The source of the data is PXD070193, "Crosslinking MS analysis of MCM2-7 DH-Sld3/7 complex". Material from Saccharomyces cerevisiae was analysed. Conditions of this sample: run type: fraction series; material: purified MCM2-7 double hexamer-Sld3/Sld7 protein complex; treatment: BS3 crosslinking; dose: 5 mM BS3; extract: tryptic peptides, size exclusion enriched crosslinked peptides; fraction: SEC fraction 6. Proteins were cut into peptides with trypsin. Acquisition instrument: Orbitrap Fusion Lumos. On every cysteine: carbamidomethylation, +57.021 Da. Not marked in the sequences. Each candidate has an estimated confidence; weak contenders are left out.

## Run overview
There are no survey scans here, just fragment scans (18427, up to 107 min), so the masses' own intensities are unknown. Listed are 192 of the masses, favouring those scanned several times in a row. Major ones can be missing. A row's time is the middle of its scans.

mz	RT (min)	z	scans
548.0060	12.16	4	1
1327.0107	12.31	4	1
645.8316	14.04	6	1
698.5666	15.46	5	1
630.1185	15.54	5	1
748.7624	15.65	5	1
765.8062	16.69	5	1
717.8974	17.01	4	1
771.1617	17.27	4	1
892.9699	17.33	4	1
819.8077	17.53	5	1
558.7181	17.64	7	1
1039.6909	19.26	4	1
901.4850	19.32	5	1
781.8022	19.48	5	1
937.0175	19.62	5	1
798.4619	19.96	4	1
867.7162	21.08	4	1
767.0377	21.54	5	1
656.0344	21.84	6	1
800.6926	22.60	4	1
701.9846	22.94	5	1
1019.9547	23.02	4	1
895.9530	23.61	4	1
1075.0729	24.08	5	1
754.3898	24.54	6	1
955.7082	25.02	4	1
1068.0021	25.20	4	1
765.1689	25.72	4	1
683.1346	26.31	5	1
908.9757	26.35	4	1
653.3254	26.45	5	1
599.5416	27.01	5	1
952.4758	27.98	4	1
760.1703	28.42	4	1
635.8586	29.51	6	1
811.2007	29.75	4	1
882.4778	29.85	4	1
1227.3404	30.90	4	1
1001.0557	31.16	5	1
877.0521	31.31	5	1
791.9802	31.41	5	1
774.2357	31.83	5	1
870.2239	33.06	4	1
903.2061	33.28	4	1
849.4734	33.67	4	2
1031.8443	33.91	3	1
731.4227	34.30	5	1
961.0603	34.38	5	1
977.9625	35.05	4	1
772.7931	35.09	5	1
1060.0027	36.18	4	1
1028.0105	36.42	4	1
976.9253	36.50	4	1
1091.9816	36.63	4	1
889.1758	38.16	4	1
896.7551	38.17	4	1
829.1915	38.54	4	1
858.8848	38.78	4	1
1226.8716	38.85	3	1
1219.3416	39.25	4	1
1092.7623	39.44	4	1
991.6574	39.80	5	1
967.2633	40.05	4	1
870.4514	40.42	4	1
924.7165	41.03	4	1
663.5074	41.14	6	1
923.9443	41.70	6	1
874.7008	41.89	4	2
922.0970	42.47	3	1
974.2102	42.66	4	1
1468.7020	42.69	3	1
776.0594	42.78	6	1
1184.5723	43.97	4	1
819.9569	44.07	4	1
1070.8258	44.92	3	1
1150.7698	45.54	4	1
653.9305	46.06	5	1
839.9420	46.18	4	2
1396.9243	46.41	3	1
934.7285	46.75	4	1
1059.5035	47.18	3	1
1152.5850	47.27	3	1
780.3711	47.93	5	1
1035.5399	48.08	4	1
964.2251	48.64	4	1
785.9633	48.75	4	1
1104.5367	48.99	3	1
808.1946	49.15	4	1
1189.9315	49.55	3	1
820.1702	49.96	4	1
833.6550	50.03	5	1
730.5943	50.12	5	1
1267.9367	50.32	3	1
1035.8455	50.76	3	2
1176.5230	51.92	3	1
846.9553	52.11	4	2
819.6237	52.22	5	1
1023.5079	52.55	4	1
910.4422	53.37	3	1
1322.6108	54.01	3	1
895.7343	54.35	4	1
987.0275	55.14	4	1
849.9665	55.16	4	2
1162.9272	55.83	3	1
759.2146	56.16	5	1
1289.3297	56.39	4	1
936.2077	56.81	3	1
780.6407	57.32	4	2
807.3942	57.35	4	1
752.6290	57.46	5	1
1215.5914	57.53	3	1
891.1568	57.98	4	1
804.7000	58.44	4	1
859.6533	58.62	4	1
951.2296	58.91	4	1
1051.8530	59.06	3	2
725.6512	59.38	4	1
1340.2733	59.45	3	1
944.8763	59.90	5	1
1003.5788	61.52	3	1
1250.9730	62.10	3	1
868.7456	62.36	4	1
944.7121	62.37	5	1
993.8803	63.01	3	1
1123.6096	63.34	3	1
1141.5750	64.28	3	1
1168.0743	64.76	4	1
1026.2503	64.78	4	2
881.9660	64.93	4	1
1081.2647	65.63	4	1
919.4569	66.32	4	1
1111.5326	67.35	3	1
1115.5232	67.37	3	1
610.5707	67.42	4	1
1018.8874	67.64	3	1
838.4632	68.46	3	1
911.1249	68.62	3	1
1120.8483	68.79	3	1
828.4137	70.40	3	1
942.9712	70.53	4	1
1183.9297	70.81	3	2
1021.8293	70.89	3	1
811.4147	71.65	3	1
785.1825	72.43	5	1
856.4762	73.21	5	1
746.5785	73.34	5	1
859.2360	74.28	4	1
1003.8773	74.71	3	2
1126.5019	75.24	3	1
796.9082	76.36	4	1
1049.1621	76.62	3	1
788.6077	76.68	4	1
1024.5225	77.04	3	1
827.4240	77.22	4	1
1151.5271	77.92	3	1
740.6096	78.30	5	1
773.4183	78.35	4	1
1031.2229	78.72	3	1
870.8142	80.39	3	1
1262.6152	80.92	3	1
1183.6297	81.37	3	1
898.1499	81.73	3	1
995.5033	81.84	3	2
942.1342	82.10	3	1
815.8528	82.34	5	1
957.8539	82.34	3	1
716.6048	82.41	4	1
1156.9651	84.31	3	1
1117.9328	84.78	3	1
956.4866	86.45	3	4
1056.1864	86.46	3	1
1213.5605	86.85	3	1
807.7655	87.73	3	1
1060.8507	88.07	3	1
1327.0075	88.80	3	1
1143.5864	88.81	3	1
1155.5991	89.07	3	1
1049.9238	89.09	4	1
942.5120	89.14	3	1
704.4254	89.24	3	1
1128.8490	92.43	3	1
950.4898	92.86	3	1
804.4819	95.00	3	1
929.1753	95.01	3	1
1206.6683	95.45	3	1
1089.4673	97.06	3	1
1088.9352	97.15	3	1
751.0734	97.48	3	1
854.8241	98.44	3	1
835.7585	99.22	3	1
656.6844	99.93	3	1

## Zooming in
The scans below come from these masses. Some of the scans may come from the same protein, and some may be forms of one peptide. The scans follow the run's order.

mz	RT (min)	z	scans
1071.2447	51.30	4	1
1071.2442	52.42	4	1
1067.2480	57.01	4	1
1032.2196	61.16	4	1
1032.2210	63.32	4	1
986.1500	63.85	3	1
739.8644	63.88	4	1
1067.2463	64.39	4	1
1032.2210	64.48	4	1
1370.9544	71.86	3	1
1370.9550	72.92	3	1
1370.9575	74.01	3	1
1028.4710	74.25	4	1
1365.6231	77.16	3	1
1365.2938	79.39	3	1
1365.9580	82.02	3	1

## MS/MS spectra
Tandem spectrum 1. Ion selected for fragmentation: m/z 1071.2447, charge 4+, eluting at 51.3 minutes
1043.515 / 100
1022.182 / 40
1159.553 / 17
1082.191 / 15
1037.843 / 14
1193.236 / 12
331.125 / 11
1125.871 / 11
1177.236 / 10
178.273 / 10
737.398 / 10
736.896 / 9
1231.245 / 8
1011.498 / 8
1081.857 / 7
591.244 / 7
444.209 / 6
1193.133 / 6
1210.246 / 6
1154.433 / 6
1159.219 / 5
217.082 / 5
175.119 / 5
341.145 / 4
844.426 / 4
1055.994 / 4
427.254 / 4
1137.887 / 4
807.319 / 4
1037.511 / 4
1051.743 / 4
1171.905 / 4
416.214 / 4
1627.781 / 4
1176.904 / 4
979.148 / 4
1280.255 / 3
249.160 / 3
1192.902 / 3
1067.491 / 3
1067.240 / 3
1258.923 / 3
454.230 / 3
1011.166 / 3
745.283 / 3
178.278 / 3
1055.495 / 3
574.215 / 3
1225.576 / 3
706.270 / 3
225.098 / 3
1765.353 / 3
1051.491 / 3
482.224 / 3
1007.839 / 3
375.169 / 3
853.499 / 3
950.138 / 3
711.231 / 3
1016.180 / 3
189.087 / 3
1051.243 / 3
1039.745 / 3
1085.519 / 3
Peak identities:
y27+++ 1043.52
y30+++ 13C 1159.55
y28+++ 13C 1082.19
y31+++ 13C 1193.24
b3+ 331.13
y12++ 13C 737.40
y12++ 736.90
y32+++ 1231.25
y26+++ 13C 1011.50
y28+++ 1081.86
b5+ 591.24
b4+ 444.21
b10+ 1154.43
y30+++ 1159.22
b2+ 217.08
y1+ 175.12
y7++ 427.25
b7+ 807.32
a4+ 416.21
y33+++ 1280.26
y31+++ 1192.90
y26+++ 1011.17
b5-NH3+ 574.22
b6+ 706.27
int. NLM[Oxidation] 375.17
y7+ 853.50
a2+ 189.09
Suggested sequence: SENLM[Oxidation]DTTMDPPSSM[Oxidation]NDALREVVEDETELFPPNLTRR
Certainty: strong
Other possibilities: SENLM[Oxidation]DTTM[Oxidation]DPPSSMNDALREVVEDETELFPPNLTRR (very weak)
Localization is not certain.

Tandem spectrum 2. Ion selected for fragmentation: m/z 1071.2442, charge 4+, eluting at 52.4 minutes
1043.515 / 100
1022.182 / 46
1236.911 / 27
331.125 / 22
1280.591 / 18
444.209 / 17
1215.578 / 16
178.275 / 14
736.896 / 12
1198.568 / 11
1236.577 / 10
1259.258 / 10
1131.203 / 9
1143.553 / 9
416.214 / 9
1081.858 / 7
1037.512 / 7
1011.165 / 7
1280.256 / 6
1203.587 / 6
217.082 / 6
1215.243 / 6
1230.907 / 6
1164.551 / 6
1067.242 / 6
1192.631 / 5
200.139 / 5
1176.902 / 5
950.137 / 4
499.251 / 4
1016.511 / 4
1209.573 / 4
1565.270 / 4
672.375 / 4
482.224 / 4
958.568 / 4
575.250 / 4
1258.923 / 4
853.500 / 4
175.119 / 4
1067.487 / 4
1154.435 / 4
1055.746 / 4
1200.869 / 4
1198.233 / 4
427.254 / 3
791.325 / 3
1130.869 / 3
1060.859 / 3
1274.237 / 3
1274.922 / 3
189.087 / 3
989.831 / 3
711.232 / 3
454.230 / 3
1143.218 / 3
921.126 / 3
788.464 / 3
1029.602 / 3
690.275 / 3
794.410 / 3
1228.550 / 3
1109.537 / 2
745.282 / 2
Same precursor as scan 1. A modification may sit on another residue here, which would move the fragments between the two sites. The peaks in common include that scan's y1+, y7+, y7++, y12++, y26+++, y27+++, y28+++ and y33+++.
Peak identities:
y27+++ 1043.52
y32+++ 13C 1236.91
b3+ 331.13
y33+++ 13C 1280.59
b4+ 444.21
y12++ 736.90
y31+++ 13C 1198.57
y32+++ 1236.58
y29+++ 13C 1131.20
a4+ 416.21
y28+++ 1081.86
y26+++ 1011.17
y33+++ 1280.26
b2+ 217.08
y30+++ 1164.55
y20++ 1192.63
y11++ 672.38
b5+ 575.25
y7+ 853.50
y1+ 175.12
b10+ 1154.44
y31+++ 1198.23
y7++ 427.25
b7+ 791.33
y29+++ 1130.87
a2+ 189.09
b6+ 690.28
y13++ 794.41
Suggested sequence: SENLMDTTM[Oxidation]DPPSSM[Oxidation]NDALREVVEDETELFPPNLTRR
Certainty: strong

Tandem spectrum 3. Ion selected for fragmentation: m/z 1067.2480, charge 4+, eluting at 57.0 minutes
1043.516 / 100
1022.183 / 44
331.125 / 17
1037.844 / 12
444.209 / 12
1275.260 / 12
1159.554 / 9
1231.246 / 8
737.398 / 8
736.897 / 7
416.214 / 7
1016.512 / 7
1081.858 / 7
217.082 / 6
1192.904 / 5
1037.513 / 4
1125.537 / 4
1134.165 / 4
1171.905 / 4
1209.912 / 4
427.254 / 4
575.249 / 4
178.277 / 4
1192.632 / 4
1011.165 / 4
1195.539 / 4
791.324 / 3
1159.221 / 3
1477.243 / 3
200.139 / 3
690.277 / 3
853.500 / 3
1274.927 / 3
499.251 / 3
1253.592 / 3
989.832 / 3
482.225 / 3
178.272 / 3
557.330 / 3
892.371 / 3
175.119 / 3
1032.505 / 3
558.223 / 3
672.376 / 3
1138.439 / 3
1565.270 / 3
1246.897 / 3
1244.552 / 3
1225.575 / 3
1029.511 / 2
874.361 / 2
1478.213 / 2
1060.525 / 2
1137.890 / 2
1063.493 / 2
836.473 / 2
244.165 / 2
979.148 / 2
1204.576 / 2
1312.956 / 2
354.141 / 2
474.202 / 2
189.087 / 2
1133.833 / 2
Relative to scan 2, this peptide measures about 15.98 Da lighter. Shared peaks include scan 2's y7+, y7++, y11++, y12++, y20++, y26+++, y27+++ and y28+++. Shifted by that mass, divided by the ion's charge: that scan's b10+ to 1138.44, y29+++ to 1125.54, y30+++ to 1159.22, y31+++ to 1192.90, y32+++ to 1231.25.
Peak identities:
y27+++ 1043.52
b3+ 331.13
b4+ 444.21
y33+++ 13C 1275.26
y30+++ 13C 1159.55
y32+++ 1231.25
y12++ 13C 737.40
y12++ 736.90
a4+ 416.21
y28+++ 1081.86
b2+ 217.08
y31+++ 1192.90
y29+++ 1125.54
y7++ 427.25
b5+ 575.25
y20++ 1192.63
y26+++ 1011.17
b7+ 791.32
y30+++ 1159.22
b6+ 690.28
y7+ 853.50
y33+++ 1274.93
y9++ 557.33
b8+ 892.37
y1+ 175.12
b5-NH3+ 558.22
y11++ 672.38
b10+ 1138.44
b8-H2O+ 874.36
y7-NH3+ 836.47
int. NLMD 474.20
a2+ 189.09
Suggested sequence: SENLMDTTMDPPSSM[Oxidation]NDALREVVEDETELFPPNLTRR
Certainty: strong
Other possibilities: SENLMDTTM[Oxidation]DPPSSMNDALREVVEDETELFPPNLTRR (very weak)
Localization is not certain.

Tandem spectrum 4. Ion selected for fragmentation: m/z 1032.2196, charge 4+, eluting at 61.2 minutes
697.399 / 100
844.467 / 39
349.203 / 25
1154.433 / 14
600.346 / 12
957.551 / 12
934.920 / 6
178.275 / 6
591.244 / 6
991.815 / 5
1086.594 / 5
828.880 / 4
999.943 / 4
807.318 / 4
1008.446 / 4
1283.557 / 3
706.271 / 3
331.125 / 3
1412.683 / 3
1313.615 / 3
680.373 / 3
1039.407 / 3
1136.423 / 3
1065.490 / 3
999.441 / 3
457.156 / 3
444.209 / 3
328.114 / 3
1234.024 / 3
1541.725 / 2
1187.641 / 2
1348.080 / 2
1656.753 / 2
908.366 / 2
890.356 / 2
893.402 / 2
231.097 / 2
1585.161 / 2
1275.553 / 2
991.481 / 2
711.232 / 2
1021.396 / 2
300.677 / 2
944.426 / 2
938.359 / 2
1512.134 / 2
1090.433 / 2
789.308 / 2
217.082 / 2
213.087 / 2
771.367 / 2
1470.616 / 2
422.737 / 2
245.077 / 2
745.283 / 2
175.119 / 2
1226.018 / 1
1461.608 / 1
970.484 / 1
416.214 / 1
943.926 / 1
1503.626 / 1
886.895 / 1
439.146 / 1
Against scan 3, the neutral mass is about 140.11 Da lighter. Recurring here: that scan's b2+, b3+, b4+ and y1+.
Peak identities:
y6+ 697.40
y7+ 844.47
y6++ 349.20
b10+ 1154.43
y5+ 600.35
y8+ 957.55
b5+ 591.24
y26+++ 13C 991.82
y9+ 1086.59
b7+ 807.32
b23++ 1283.56
b6+ 706.27
b3+ 331.13
y6-NH3+ 680.37
b9+ 1039.41
b10-H2O+ 1136.42
b4+ 444.21
b22++ 1234.02
y10+ 1187.64
b24++ 1348.08
b8+ 908.37
b8-H2O+ 890.36
int. ET 231.10
b28++ 1585.16
y26+++ 991.48
b9-H2O+ 1021.40
y5++ 300.68
b27-NH3++ 1512.13
b10-CH4SO+ 1090.43
b7-H2O+ 789.31
b2+ 217.08
int. DP 213.09
y7++ 422.74
int. ED 245.08
y1+ 175.12
b26-NH3++ 1461.61
a4+ 416.21
Suggested sequence: SENLM[Oxidation]DTTMDPPSSM[Oxidation]NDALREVVEDETELFPPNLTR
Certainty: very strong

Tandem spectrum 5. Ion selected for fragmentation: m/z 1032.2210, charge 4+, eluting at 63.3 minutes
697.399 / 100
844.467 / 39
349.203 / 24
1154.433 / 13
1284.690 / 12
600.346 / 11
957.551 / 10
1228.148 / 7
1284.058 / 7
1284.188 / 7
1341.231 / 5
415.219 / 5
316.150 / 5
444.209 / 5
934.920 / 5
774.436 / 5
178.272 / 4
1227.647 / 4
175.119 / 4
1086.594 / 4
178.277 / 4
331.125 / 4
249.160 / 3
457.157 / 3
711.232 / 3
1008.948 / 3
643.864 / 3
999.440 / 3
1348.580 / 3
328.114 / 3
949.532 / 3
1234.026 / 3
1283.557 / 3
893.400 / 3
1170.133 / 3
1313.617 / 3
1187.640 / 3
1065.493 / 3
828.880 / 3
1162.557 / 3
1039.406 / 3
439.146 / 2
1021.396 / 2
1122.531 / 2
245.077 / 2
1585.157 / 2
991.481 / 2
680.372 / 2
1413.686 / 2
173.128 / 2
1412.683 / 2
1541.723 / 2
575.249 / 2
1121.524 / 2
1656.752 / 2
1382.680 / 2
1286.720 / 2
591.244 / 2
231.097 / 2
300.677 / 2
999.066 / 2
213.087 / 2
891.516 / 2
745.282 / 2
Same precursor as scan 4, but 2 min later. Recurring here: scan 4's y5++, y6+, y6++, y7+, y8+, y9+, y10+ and y26+++.
Peak identities:
y6+ 697.40
y7+ 844.47
y6++ 349.20
b10+ 1154.43
y5+ 600.35
y8+ 957.55
b23++ 13C 1284.06
b4+ 444.21
y1+ 175.12
y9+ 1086.59
b3+ 331.13
b22++ 1234.03
b23++ 1283.56
y10+ 1187.64
b9+ 1039.41
b9-H2O+ 1021.40
int. ED 245.08
b28++ 1585.16
y26+++ 991.48
y6-NH3+ 680.37
b5+ 591.24
int. ET 231.10
y5++ 300.68
int. DP 213.09
Suggested sequence: SENLM[Oxidation]DTTMDPPSSM[Oxidation]NDALREVVEDETELFPPNLTR
Certainty: weak
Other possibilities: SENLMDTTM[Oxidation]DPPSSM[Oxidation]NDALREVVEDETELFPPNLTR (very weak)
Localization is not certain.

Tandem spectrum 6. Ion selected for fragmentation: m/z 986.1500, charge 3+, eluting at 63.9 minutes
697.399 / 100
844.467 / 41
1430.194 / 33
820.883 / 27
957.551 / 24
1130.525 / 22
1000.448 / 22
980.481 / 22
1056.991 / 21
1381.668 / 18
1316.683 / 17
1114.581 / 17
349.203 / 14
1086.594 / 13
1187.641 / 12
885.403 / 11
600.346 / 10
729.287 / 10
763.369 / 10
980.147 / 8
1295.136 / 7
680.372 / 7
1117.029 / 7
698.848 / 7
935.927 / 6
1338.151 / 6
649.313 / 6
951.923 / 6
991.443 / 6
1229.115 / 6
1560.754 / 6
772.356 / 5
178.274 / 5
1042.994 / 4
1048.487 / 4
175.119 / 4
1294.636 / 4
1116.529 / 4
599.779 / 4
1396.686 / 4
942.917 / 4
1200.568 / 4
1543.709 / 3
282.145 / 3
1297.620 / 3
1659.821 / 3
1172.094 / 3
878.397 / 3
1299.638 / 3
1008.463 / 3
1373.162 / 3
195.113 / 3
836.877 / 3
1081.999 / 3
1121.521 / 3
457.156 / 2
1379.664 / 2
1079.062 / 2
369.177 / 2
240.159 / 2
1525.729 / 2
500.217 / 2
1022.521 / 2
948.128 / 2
Against scan 4, this peptide measures about 1169.42 Da lighter. Recurring here: scan 4's y1+, y5+, y6+, y6++, y7+, y8+, y9+ and y10+. Shifted by that mass, divided by the ion's charge: that scan's b22++ to 649.31 (b12++ here), b23++ to 698.85 (b13++ here), b24++ to 763.37 (b14++ here), b28++ to 1000.45 (b18++ here).
Peak identities:
y6+ 697.40
y7+ 844.47
y25++ 1430.19
b15++ 820.88
y8+ 957.55
b20++ 1130.53
b18++ 1000.45
precursor-NH3+++ 980.48
b19++ 1056.99
y24++ 1381.67
y11+ 1316.68
y19++ 1114.58
y6++ 349.20
y9+ 1086.59
y10+ 1187.64
b16++ 885.40
y5+ 600.35
b7+ 729.29
b14++ 763.37
precursor-H2O+++ 980.15
y22++ 13C 1295.14
y6-NH3+ 680.37
b13++ 698.85
b17++ 935.93
y23++ 1338.15
b12++ 649.31
b18-H2O++ 991.44
y21++ 1229.12
y13+ 1560.75
b19-NH3++ 1048.49
y1+ 175.12
y22++ 1294.64
b11++ 599.78
b13+ 1396.69
b3+ 282.15
b12+ 1297.62
y14+ 1659.82
y20++ 1172.09
y24-NH3++ 1373.16
b2+ 195.11
b20-H2O++ 1121.52
b13-NH3+ 1379.66
y18++ 1079.06
b4+ 369.18
b14+ 1525.73
b5+ 500.22
y17++ 1022.52
Suggested sequence: PPSSMNDALREVVEDETELFPPNLTR
Certainty: very strong

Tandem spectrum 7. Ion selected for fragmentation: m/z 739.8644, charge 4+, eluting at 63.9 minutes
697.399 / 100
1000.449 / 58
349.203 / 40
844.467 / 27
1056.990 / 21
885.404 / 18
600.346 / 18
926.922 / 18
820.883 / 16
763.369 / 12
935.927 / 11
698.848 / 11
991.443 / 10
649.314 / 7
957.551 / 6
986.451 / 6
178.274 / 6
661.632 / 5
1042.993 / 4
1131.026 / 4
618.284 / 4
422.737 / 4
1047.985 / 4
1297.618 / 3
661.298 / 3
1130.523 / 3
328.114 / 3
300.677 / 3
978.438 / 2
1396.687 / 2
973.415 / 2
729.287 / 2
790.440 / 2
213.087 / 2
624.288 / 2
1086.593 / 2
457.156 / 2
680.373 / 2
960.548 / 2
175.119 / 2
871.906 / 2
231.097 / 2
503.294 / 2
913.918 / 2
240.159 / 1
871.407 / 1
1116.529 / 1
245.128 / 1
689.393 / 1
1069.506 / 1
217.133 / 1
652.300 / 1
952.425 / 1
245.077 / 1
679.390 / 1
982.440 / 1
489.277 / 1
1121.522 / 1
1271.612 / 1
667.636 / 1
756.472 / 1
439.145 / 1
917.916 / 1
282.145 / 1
The same neutral mass as scan 6, at another charge and at about the same time. Recurring here: that scan's b20++, y1+, y5+, y6+, y6++, y7+, y8+ and y9+.
Peak identities:
y6+ 697.40
b18++ 1000.45
y6++ 349.20
y7+ 844.47
b19++ 1056.99
b16++ 885.40
y5+ 600.35
b17-H2O++ 926.92
b15++ 820.88
b14++ 763.37
b17++ 935.93
b13++ 698.85
b18-H2O++ 991.44
b12++ 649.31
y8+ 957.55
b20++ 13C 1131.03
y7++ 422.74
b19-H2O++ 1047.99
b12+ 1297.62
b20++ 1130.52
y5++ 300.68
b13+ 1396.69
b7+ 729.29
int. ET-H2O 213.09
y9+ 1086.59
y6-NH3+ 680.37
y1+ 175.12
int. ET 231.10
y4+ 503.29
int. FP 245.13
b10+ 1069.51
int. FP-CO 217.13
int. ED 245.08
y6-H2O+ 679.39
b20-H2O++ 1121.52
b3+ 282.15
Suggested sequence: PPSSMNDALREVVEDETELFPPNLTR
Certainty: very strong

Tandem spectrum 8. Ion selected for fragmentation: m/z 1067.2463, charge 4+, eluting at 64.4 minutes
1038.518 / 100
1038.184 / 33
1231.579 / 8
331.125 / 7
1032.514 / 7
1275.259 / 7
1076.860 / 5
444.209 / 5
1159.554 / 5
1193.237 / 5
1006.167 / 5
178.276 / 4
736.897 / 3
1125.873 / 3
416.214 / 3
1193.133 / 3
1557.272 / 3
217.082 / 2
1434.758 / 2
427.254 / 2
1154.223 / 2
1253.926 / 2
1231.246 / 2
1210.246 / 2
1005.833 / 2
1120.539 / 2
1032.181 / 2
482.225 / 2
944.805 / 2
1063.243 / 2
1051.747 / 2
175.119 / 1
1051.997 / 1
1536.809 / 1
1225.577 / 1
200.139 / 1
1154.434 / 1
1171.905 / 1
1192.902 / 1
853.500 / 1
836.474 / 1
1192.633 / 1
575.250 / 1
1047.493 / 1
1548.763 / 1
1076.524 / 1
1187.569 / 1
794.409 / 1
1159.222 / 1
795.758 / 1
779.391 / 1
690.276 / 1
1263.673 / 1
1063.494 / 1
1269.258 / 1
Same precursor as scan 3, but 7 min later. A modification may sit on another residue here, which would move the fragments between the two sites. The peaks in common include that scan's y1+, y7+, y7++, y12++, y20++, y30+++, y31+++ and y32+++.
Peak identities:
y27+++ 13C 1038.52
y27+++ 1038.18
y32+++ 13C 1231.58
b3+ 331.13
b4+ 444.21
y31+++ 13C 1193.24
y26+++ 13C 1006.17
y12++ 736.90
a4+ 416.21
y20++ 13C 1193.13
b2+ 217.08
y7++ 427.25
y32+++ 1231.25
y26+++ 1005.83
y1+ 175.12
b10+ 1154.43
y31+++ 1192.90
y7+ 853.50
y7-NH3+ 836.47
y20++ 1192.63
b5+ 575.25
y28+++ 1076.52
y13++ 794.41
y30+++ 1159.22
b6+ 690.28
Suggested sequence: SENLMDTTM[Oxidation]DPPSSMNDALREVVEDETELFPPNLTRR
Certainty: moderate
Other possibilities: SENLMDTTMDPPSSM[Oxidation]NDALREVVEDETELFPPNLTRR (very weak)
Localization is not certain.

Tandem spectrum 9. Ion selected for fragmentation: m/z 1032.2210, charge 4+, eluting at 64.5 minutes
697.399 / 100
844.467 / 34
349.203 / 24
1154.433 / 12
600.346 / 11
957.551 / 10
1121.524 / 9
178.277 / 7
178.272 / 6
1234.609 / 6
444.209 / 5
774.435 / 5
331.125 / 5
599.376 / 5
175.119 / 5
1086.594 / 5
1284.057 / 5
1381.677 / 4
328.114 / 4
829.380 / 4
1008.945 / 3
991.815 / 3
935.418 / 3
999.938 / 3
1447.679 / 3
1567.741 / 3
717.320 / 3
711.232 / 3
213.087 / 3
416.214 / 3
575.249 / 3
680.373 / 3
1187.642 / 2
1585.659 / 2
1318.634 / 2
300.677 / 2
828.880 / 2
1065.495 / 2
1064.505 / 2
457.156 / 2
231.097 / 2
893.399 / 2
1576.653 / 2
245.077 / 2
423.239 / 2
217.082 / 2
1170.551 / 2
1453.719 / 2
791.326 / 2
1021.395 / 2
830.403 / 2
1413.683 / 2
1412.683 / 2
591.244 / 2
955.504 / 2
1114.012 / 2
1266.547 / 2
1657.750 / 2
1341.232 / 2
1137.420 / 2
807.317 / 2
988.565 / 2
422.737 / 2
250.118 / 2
Same precursor as scan 4, but 3 min later. The peaks in common include scan 4's y5++, y6+, y6++, y7+, y7++, y8+, y9+ and y10+.
Peak identities:
y6+ 697.40
y7+ 844.47
y6++ 349.20
b10+ 1154.43
y5+ 600.35
y8+ 957.55
b4+ 444.21
b3+ 331.13
y1+ 175.12
y9+ 1086.59
int. DP 213.09
a4+ 416.21
y6-NH3+ 680.37
y10+ 1187.64
y5++ 300.68
int. ET 231.10
b28-NH3++ 1576.65
int. ED 245.08
b2+ 217.08
b9-H2O+ 1021.40
b5+ 591.24
b7+ 807.32
y7++ 422.74
Suggested sequence: SENLM[Oxidation]DTTMDPPSSM[Oxidation]NDALREVVEDETELFPPNLTR
Certainty: weak
Other possibilities: SENLMDTTM[Oxidation]DPPSSM[Oxidation]NDALREVVEDETELFPPNLTR (very weak)
Localization is not certain.

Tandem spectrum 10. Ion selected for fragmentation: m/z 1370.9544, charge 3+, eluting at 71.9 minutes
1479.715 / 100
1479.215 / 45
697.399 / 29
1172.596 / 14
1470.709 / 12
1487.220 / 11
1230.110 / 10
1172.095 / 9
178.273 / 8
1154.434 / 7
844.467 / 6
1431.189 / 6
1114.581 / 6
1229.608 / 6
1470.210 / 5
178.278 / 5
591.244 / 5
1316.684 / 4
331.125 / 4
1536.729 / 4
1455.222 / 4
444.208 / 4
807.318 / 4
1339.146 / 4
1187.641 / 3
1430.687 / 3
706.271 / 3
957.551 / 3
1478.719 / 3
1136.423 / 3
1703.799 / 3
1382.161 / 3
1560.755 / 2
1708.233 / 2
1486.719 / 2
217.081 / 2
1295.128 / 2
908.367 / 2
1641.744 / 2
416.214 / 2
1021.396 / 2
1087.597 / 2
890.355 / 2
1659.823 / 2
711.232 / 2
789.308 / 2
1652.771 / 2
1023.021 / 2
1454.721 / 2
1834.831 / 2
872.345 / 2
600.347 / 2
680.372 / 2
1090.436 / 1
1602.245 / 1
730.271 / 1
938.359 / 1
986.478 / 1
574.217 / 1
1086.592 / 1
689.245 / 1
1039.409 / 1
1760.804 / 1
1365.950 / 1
Compared with scan 4, the neutral mass is about 15.01 Da lighter. Recurring here: scan 4's b9+, b10+, y5+, y6+, y7+, y8+, y9+ and y10+.
Peak identities:
y26++ 13C 1479.72
y26++ 1479.22
y6+ 697.40
y20++ 13C 1172.60
y26-NH3++ 1470.71
y21++ 13C 1230.11
y20++ 1172.10
b10+ 1154.43
y7+ 844.47
y25++ 13C 1431.19
y19++ 1114.58
y21++ 1229.61
y26-H2O++ 1470.21
b5+ 591.24
y11+ 1316.68
b3+ 331.13
y27++ 1536.73
b4+ 444.21
b7+ 807.32
y10+ 1187.64
y25++ 1430.69
b6+ 706.27
y8+ 957.55
b10-H2O+ 1136.42
y24++ 1382.16
y13+ 1560.76
b2+ 217.08
y22++ 1295.13
b8+ 908.37
a4+ 416.21
b9-H2O+ 1021.40
y9+ 13C 1087.60
b8-H2O+ 890.36
y14+ 1659.82
b7-H2O+ 789.31
y29++ 1652.77
y5+ 600.35
y6-NH3+ 680.37
b10-CH4SO+ 1090.44
y28++ 1602.25
b5-NH3+ 574.22
y9+ 1086.59
b6-NH3+ 689.25
b9+ 1039.41
y31++ 1760.80
Suggested sequence: SENLM[Oxidation]DTTMDPPSSMN[Deamidated]DALREVVEDETELFPPNLTR
Certainty: very strong

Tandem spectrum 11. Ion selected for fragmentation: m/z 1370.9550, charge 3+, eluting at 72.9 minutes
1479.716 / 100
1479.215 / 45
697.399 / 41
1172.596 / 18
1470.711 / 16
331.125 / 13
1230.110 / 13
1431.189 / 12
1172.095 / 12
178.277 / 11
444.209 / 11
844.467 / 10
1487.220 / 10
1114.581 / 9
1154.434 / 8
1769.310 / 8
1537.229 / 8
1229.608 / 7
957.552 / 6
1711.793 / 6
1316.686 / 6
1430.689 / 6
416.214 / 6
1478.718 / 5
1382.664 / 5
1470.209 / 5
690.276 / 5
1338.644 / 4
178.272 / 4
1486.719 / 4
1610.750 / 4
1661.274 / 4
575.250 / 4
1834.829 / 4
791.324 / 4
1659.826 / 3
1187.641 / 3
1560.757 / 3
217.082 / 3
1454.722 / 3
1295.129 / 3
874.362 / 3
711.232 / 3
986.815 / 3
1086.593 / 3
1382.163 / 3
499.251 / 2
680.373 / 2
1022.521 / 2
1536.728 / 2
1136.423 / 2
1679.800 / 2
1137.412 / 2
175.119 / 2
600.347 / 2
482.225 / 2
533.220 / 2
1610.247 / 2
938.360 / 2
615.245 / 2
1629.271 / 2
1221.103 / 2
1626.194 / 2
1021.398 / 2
Same precursor as scan 10. A modification may sit on another residue here, which would move the fragments between the two sites. Recurring here: scan 10's y19++, y20++, y21++, y22++, y24++, y25++, y26++ and y27++.
Peak identities:
y26++ 13C 1479.72
y26++ 1479.22
y6+ 697.40
y20++ 13C 1172.60
y26-NH3++ 1470.71
b3+ 331.13
y21++ 13C 1230.11
y25++ 13C 1431.19
y20++ 1172.10
b4+ 444.21
y7+ 844.47
y19++ 1114.58
b10+ 1154.43
y27++ 13C 1537.23
y21++ 1229.61
y8+ 957.55
y11+ 1316.69
y25++ 1430.69
a4+ 416.21
y24++ 13C 1382.66
y26-H2O++ 1470.21
b6+ 690.28
y23++ 1338.64
y28++ 13C 1610.75
b5+ 575.25
b7+ 791.32
y14+ 1659.83
y10+ 1187.64
y13+ 1560.76
b2+ 217.08
y22++ 1295.13
b8-H2O+ 874.36
y9+ 1086.59
y24++ 1382.16
y6-NH3+ 680.37
y17++ 1022.52
y27++ 1536.73
b10-H2O+ 1136.42
b10-NH3+ 1137.41
y1+ 175.12
y5+ 600.35
y28++ 1610.25
int. PPSSMN[Deamidated] 615.25
y21-NH3++ 1221.10
b9-H2O+ 1021.40
Suggested sequence: SENLMDTTM[Oxidation]DPPSSMN[Deamidated]DALREVVEDETELFPPNLTR
Certainty: very strong

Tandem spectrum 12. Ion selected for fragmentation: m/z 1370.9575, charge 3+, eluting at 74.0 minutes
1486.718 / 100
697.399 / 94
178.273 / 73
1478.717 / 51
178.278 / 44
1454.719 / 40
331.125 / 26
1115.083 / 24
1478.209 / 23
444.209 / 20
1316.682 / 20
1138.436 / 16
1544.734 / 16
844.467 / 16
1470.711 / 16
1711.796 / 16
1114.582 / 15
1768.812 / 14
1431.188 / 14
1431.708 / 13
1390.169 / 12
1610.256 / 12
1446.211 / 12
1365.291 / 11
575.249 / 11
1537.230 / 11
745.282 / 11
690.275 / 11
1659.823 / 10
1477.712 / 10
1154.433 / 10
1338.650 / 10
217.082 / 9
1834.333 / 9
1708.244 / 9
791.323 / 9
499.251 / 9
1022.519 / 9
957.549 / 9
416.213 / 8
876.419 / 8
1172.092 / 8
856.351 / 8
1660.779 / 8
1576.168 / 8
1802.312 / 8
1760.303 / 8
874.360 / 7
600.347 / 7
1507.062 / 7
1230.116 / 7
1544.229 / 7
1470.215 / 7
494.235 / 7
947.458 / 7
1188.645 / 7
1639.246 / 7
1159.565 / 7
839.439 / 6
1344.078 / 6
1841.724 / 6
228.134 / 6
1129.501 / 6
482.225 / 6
Same precursor as scan 11. A modification may sit on another residue here, which would move the fragments between the two sites. Shared peaks include that scan's y7+, y8+, y11+, y14+, y17++, y19++, y20++ and y28++.
Peak identities:
y6+ 697.40
y26-H2O++ 13C 1478.72
b3+ 331.13
y19++ 13C 1115.08
y26-H2O++ 1478.21
b4+ 444.21
y11+ 1316.68
b10+ 1138.44
y27++ 1544.73
y7+ 844.47
y19++ 1114.58
y31++ 1768.81
y12+ 1431.71
y24++ 1390.17
y28++ 1610.26
precursor-NH3+++ 1365.29
b5+ 575.25
b6+ 690.28
y14+ 1659.82
b2+ 217.08
y32++ 1834.33
b7+ 791.32
y17++ 1022.52
y8+ 957.55
a4+ 416.21
y20++ 1172.09
y29++ 1660.78
y31-NH3++ 1760.30
b8-H2O+ 874.36
y5+ 600.35
int. NL 228.13
Suggested sequence: SENLMDTTMDPPSSM[Oxidation]N[Deamidated]DALREVVEDETELFPPNLTR
Certainty: strong
Other possibilities: SENLMDTTMDPPSSM[Oxidation]NDALREVVEDETELFPPNLTR with an M+1 precursor (very weak)
A deamidated peptide is hard to tell from a heavier isotope of the unmodified one.

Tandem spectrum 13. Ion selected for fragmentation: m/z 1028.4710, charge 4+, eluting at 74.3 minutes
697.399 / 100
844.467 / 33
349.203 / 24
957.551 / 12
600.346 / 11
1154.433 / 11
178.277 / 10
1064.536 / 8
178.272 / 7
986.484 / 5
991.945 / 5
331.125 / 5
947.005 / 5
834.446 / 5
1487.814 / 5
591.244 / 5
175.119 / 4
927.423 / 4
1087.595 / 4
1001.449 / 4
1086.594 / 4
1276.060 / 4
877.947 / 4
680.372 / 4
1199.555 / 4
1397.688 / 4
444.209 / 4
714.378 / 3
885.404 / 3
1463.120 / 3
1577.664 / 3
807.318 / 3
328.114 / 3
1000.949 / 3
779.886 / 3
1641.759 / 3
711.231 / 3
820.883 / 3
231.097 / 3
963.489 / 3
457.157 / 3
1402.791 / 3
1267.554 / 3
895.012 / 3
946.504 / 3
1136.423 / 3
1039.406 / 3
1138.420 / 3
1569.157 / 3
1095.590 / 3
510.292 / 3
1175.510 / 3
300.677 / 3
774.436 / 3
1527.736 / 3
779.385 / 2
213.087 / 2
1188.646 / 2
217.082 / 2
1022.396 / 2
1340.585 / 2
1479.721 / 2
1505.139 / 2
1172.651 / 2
Peak identities:
y6+ 697.40
y7+ 844.47
y6++ 349.20
y8+ 957.55
y5+ 600.35
b10+ 1154.43
b3+ 331.13
b5+ 591.24
y1+ 175.12
y9+ 13C 1087.60
y9+ 1086.59
y6-NH3+ 680.37
b4+ 444.21
b7+ 807.32
int. ET 231.10
b10-H2O+ 1136.42
b9+ 1039.41
y5++ 300.68
int. DP 213.09
b2+ 217.08
Suggested sequence: SENLM[Oxidation]DTTMDPPSSMNDALREVVEDETELFPPNLTR with an M+1 precursor
Certainty: weak
Other possibilities: SENLM[Oxidation]DTTMDPPSSMNDALR[Deamidated]EVVEDETELFPPNLTR (very weak); SENLM[Oxidation]DTTMDPPSSMN[Deamidated]DALREVVEDETELFPPNLTR (very weak)

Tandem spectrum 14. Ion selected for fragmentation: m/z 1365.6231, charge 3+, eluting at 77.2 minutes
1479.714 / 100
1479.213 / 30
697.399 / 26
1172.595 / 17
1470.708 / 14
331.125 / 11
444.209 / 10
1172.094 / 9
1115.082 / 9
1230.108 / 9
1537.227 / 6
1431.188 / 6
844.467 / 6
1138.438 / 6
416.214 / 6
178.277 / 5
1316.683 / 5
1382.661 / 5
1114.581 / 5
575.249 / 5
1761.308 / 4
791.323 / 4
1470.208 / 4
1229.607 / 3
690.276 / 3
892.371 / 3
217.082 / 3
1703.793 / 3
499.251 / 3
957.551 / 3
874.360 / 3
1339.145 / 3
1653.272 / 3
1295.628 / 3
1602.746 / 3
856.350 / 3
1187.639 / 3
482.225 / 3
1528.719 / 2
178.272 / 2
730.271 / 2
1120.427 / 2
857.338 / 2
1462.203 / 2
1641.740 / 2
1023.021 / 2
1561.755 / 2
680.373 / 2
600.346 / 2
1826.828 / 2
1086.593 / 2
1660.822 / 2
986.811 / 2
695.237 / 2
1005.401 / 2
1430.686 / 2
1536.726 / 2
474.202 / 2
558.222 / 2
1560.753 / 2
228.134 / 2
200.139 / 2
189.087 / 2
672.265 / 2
Compared with scan 10, this peptide measures about 15.99 Da lighter. The peaks in common include that scan's y11+, y13+, y19++, y20++, y21++, y25++, y26++ and y27++. Shifted by that mass: that scan's b5+ to 575.25, b6+ to 690.28, b7+ to 791.32, b8+ to 892.37, b10+ to 1138.44.
Peak identities:
y26++ 13C 1479.71
y26++ 1479.21
y6+ 697.40
y20++ 13C 1172.60
y26-NH3++ 1470.71
b3+ 331.13
b4+ 444.21
y20++ 1172.09
y19++ 13C 1115.08
y21++ 13C 1230.11
y7+ 844.47
b10+ 1138.44
a4+ 416.21
y11+ 1316.68
y19++ 1114.58
b5+ 575.25
b7+ 791.32
y26-H2O++ 1470.21
y21++ 1229.61
b6+ 690.28
b8+ 892.37
b2+ 217.08
y8+ 957.55
b8-H2O+ 874.36
y10+ 1187.64
b10-H2O+ 1120.43
y13+ 13C 1561.76
y6-NH3+ 680.37
y5+ 600.35
y9+ 1086.59
b9-H2O+ 1005.40
y25++ 1430.69
y27++ 1536.73
int. NLMD 474.20
b5-NH3+ 558.22
y13+ 1560.75
int. NL 228.13
int. NL-CO 200.14
a2+ 189.09
b6-H2O+ 672.27
Suggested sequence: SENLMDTTMDPPSSMN[Deamidated]DALREVVEDETELFPPNLTR
Certainty: strong

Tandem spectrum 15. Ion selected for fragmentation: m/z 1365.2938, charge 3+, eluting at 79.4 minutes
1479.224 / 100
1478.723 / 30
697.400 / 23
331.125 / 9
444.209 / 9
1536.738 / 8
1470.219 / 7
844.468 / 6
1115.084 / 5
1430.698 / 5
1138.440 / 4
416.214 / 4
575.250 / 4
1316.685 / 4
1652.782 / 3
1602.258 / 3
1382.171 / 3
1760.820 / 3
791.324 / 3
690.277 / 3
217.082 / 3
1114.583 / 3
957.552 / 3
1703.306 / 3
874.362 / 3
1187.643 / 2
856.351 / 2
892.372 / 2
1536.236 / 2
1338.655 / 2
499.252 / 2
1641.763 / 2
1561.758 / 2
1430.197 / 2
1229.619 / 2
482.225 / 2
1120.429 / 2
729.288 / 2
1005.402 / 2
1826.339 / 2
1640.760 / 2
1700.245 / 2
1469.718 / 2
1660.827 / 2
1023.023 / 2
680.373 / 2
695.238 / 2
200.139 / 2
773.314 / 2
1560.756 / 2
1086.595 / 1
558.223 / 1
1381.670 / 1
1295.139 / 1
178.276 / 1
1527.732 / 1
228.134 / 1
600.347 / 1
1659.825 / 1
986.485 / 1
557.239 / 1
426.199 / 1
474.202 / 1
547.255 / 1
Compared with scan 14, the neutral mass is about 0.99 Da lighter. The peaks in common include that scan's y6+, y7+, y8+, y9+, y10+, y11+, y13+ and y19++. Shifted by that mass, divided by the ion's charge: that scan's y25++ to 1430.20, y26++ to 1478.72, y27++ to 1536.24.
Peak identities:
y26++ 13C 1479.22
y26++ 1478.72
y6+ 697.40
b3+ 331.13
b4+ 444.21
y26-NH3++ 1470.22
y7+ 844.47
y19++ 13C 1115.08
y25++ 13C 1430.70
b10+ 1138.44
a4+ 416.21
b5+ 575.25
y11+ 1316.69
y24++ 13C 1382.17
b7+ 791.32
b6+ 690.28
b2+ 217.08
y19++ 1114.58
y8+ 957.55
b8-H2O+ 874.36
y10+ 1187.64
b8+ 892.37
y27++ 1536.24
y13+ 13C 1561.76
y25++ 1430.20
b10-H2O+ 1120.43
b9-H2O+ 1005.40
y26-H2O++ 1469.72
y14+ 13C 1660.83
y6-NH3+ 680.37
int. NL-CO 200.14
b7-H2O+ 773.31
y13+ 1560.76
y9+ 1086.60
b5-NH3+ 558.22
y24++ 1381.67
y27-NH3++ 1527.73
int. NL 228.13
y5+ 600.35
y14+ 1659.83
b5-H2O+ 557.24
b4-H2O+ 426.20
int. NLMD 474.20
a5+ 547.26
Suggested sequence: SENLMDTTMDPPSSMNDALREVVEDETELFPPNLTR
Certainty: very strong

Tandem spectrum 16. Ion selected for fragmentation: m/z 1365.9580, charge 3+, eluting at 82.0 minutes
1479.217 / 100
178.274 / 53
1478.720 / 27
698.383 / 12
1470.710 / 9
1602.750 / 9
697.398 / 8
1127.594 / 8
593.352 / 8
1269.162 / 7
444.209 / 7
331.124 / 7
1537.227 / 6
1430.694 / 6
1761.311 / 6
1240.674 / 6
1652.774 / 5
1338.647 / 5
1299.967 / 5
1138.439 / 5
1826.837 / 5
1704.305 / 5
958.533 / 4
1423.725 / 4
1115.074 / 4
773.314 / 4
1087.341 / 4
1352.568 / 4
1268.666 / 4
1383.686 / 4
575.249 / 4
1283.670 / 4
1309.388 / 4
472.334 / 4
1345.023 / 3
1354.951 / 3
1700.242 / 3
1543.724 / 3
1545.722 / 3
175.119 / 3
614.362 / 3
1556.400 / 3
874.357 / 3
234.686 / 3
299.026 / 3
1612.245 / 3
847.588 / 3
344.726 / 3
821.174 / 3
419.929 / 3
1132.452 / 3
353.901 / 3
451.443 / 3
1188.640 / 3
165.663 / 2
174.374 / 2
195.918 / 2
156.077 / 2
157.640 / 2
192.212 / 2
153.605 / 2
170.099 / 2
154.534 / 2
Peak identities:
y26++ 1479.22
y6+ 698.38
y26-NH3++ 1470.71
b4+ 444.21
b3+ 331.12
y25++ 1430.69
y29++ 1652.77
y23++ 1338.65
b10+ 1138.44
y8+ 958.53
y19++ 1115.07
b7-H2O+ 773.31
b5+ 575.25
y13-H2O+ 1543.72
y1+ 175.12
b8-H2O+ 874.36
Suggested sequence: SENLMDTTMDPPSSMNDALREVVEDETELFPPN[Deamidated]LTR with an M+1 precursor
Certainty: strong

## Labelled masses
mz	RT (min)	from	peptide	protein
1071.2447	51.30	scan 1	SENLM[Oxidation]DTTMDPPSSM[Oxidation]NDALREVVEDETELFPPNLTRR (site uncertain)	MCM7
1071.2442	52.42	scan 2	SENLMDTTM[Oxidation]DPPSSM[Oxidation]NDALREVVEDETELFPPNLTRR	MCM7
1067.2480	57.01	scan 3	SENLMDTTMDPPSSM[Oxidation]NDALREVVEDETELFPPNLTRR (site uncertain)	MCM7
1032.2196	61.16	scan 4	SENLM[Oxidation]DTTMDPPSSM[Oxidation]NDALREVVEDETELFPPNLTR	MCM7
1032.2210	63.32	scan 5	SENLM[Oxidation]DTTMDPPSSM[Oxidation]NDALREVVEDETELFPPNLTR (site uncertain)	MCM7
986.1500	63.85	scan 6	PPSSMNDALREVVEDETELFPPNLTR	MCM7
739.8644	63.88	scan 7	PPSSMNDALREVVEDETELFPPNLTR	MCM7
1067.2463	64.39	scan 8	SENLMDTTM[Oxidation]DPPSSMNDALREVVEDETELFPPNLTRR (site uncertain)	MCM7
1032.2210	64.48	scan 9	SENLM[Oxidation]DTTMDPPSSM[Oxidation]NDALREVVEDETELFPPNLTR (site uncertain)	MCM7
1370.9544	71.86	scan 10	SENLM[Oxidation]DTTMDPPSSMN[Deamidated]DALREVVEDETELFPPNLTR	MCM7
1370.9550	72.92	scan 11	SENLMDTTM[Oxidation]DPPSSMN[Deamidated]DALREVVEDETELFPPNLTR	MCM7
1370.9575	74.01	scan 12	SENLMDTTMDPPSSM[Oxidation]N[Deamidated]DALREVVEDETELFPPNLTR	MCM7
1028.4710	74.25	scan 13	SENLM[Oxidation]DTTMDPPSSMNDALREVVEDETELFPPNLTR with an M+1 precursor (modification uncertain)	MCM7
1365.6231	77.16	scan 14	SENLMDTTMDPPSSMN[Deamidated]DALREVVEDETELFPPNLTR	MCM7
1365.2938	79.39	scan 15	SENLMDTTMDPPSSMNDALREVVEDETELFPPNLTR	MCM7
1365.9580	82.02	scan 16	SENLMDTTMDPPSSMNDALREVVEDETELFPPN[Deamidated]LTR with an M+1 precursor	MCM7

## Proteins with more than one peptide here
- Scans 1, 2, 3, 4, 5, 6, 7, 8, 9, 10, 11, 12, 13, 14, 15 and 16: 3 peptides of DNA replication licensing factor MCM7 (MCM7, P38132). These scans cover residues 163-199 of its 845 residues.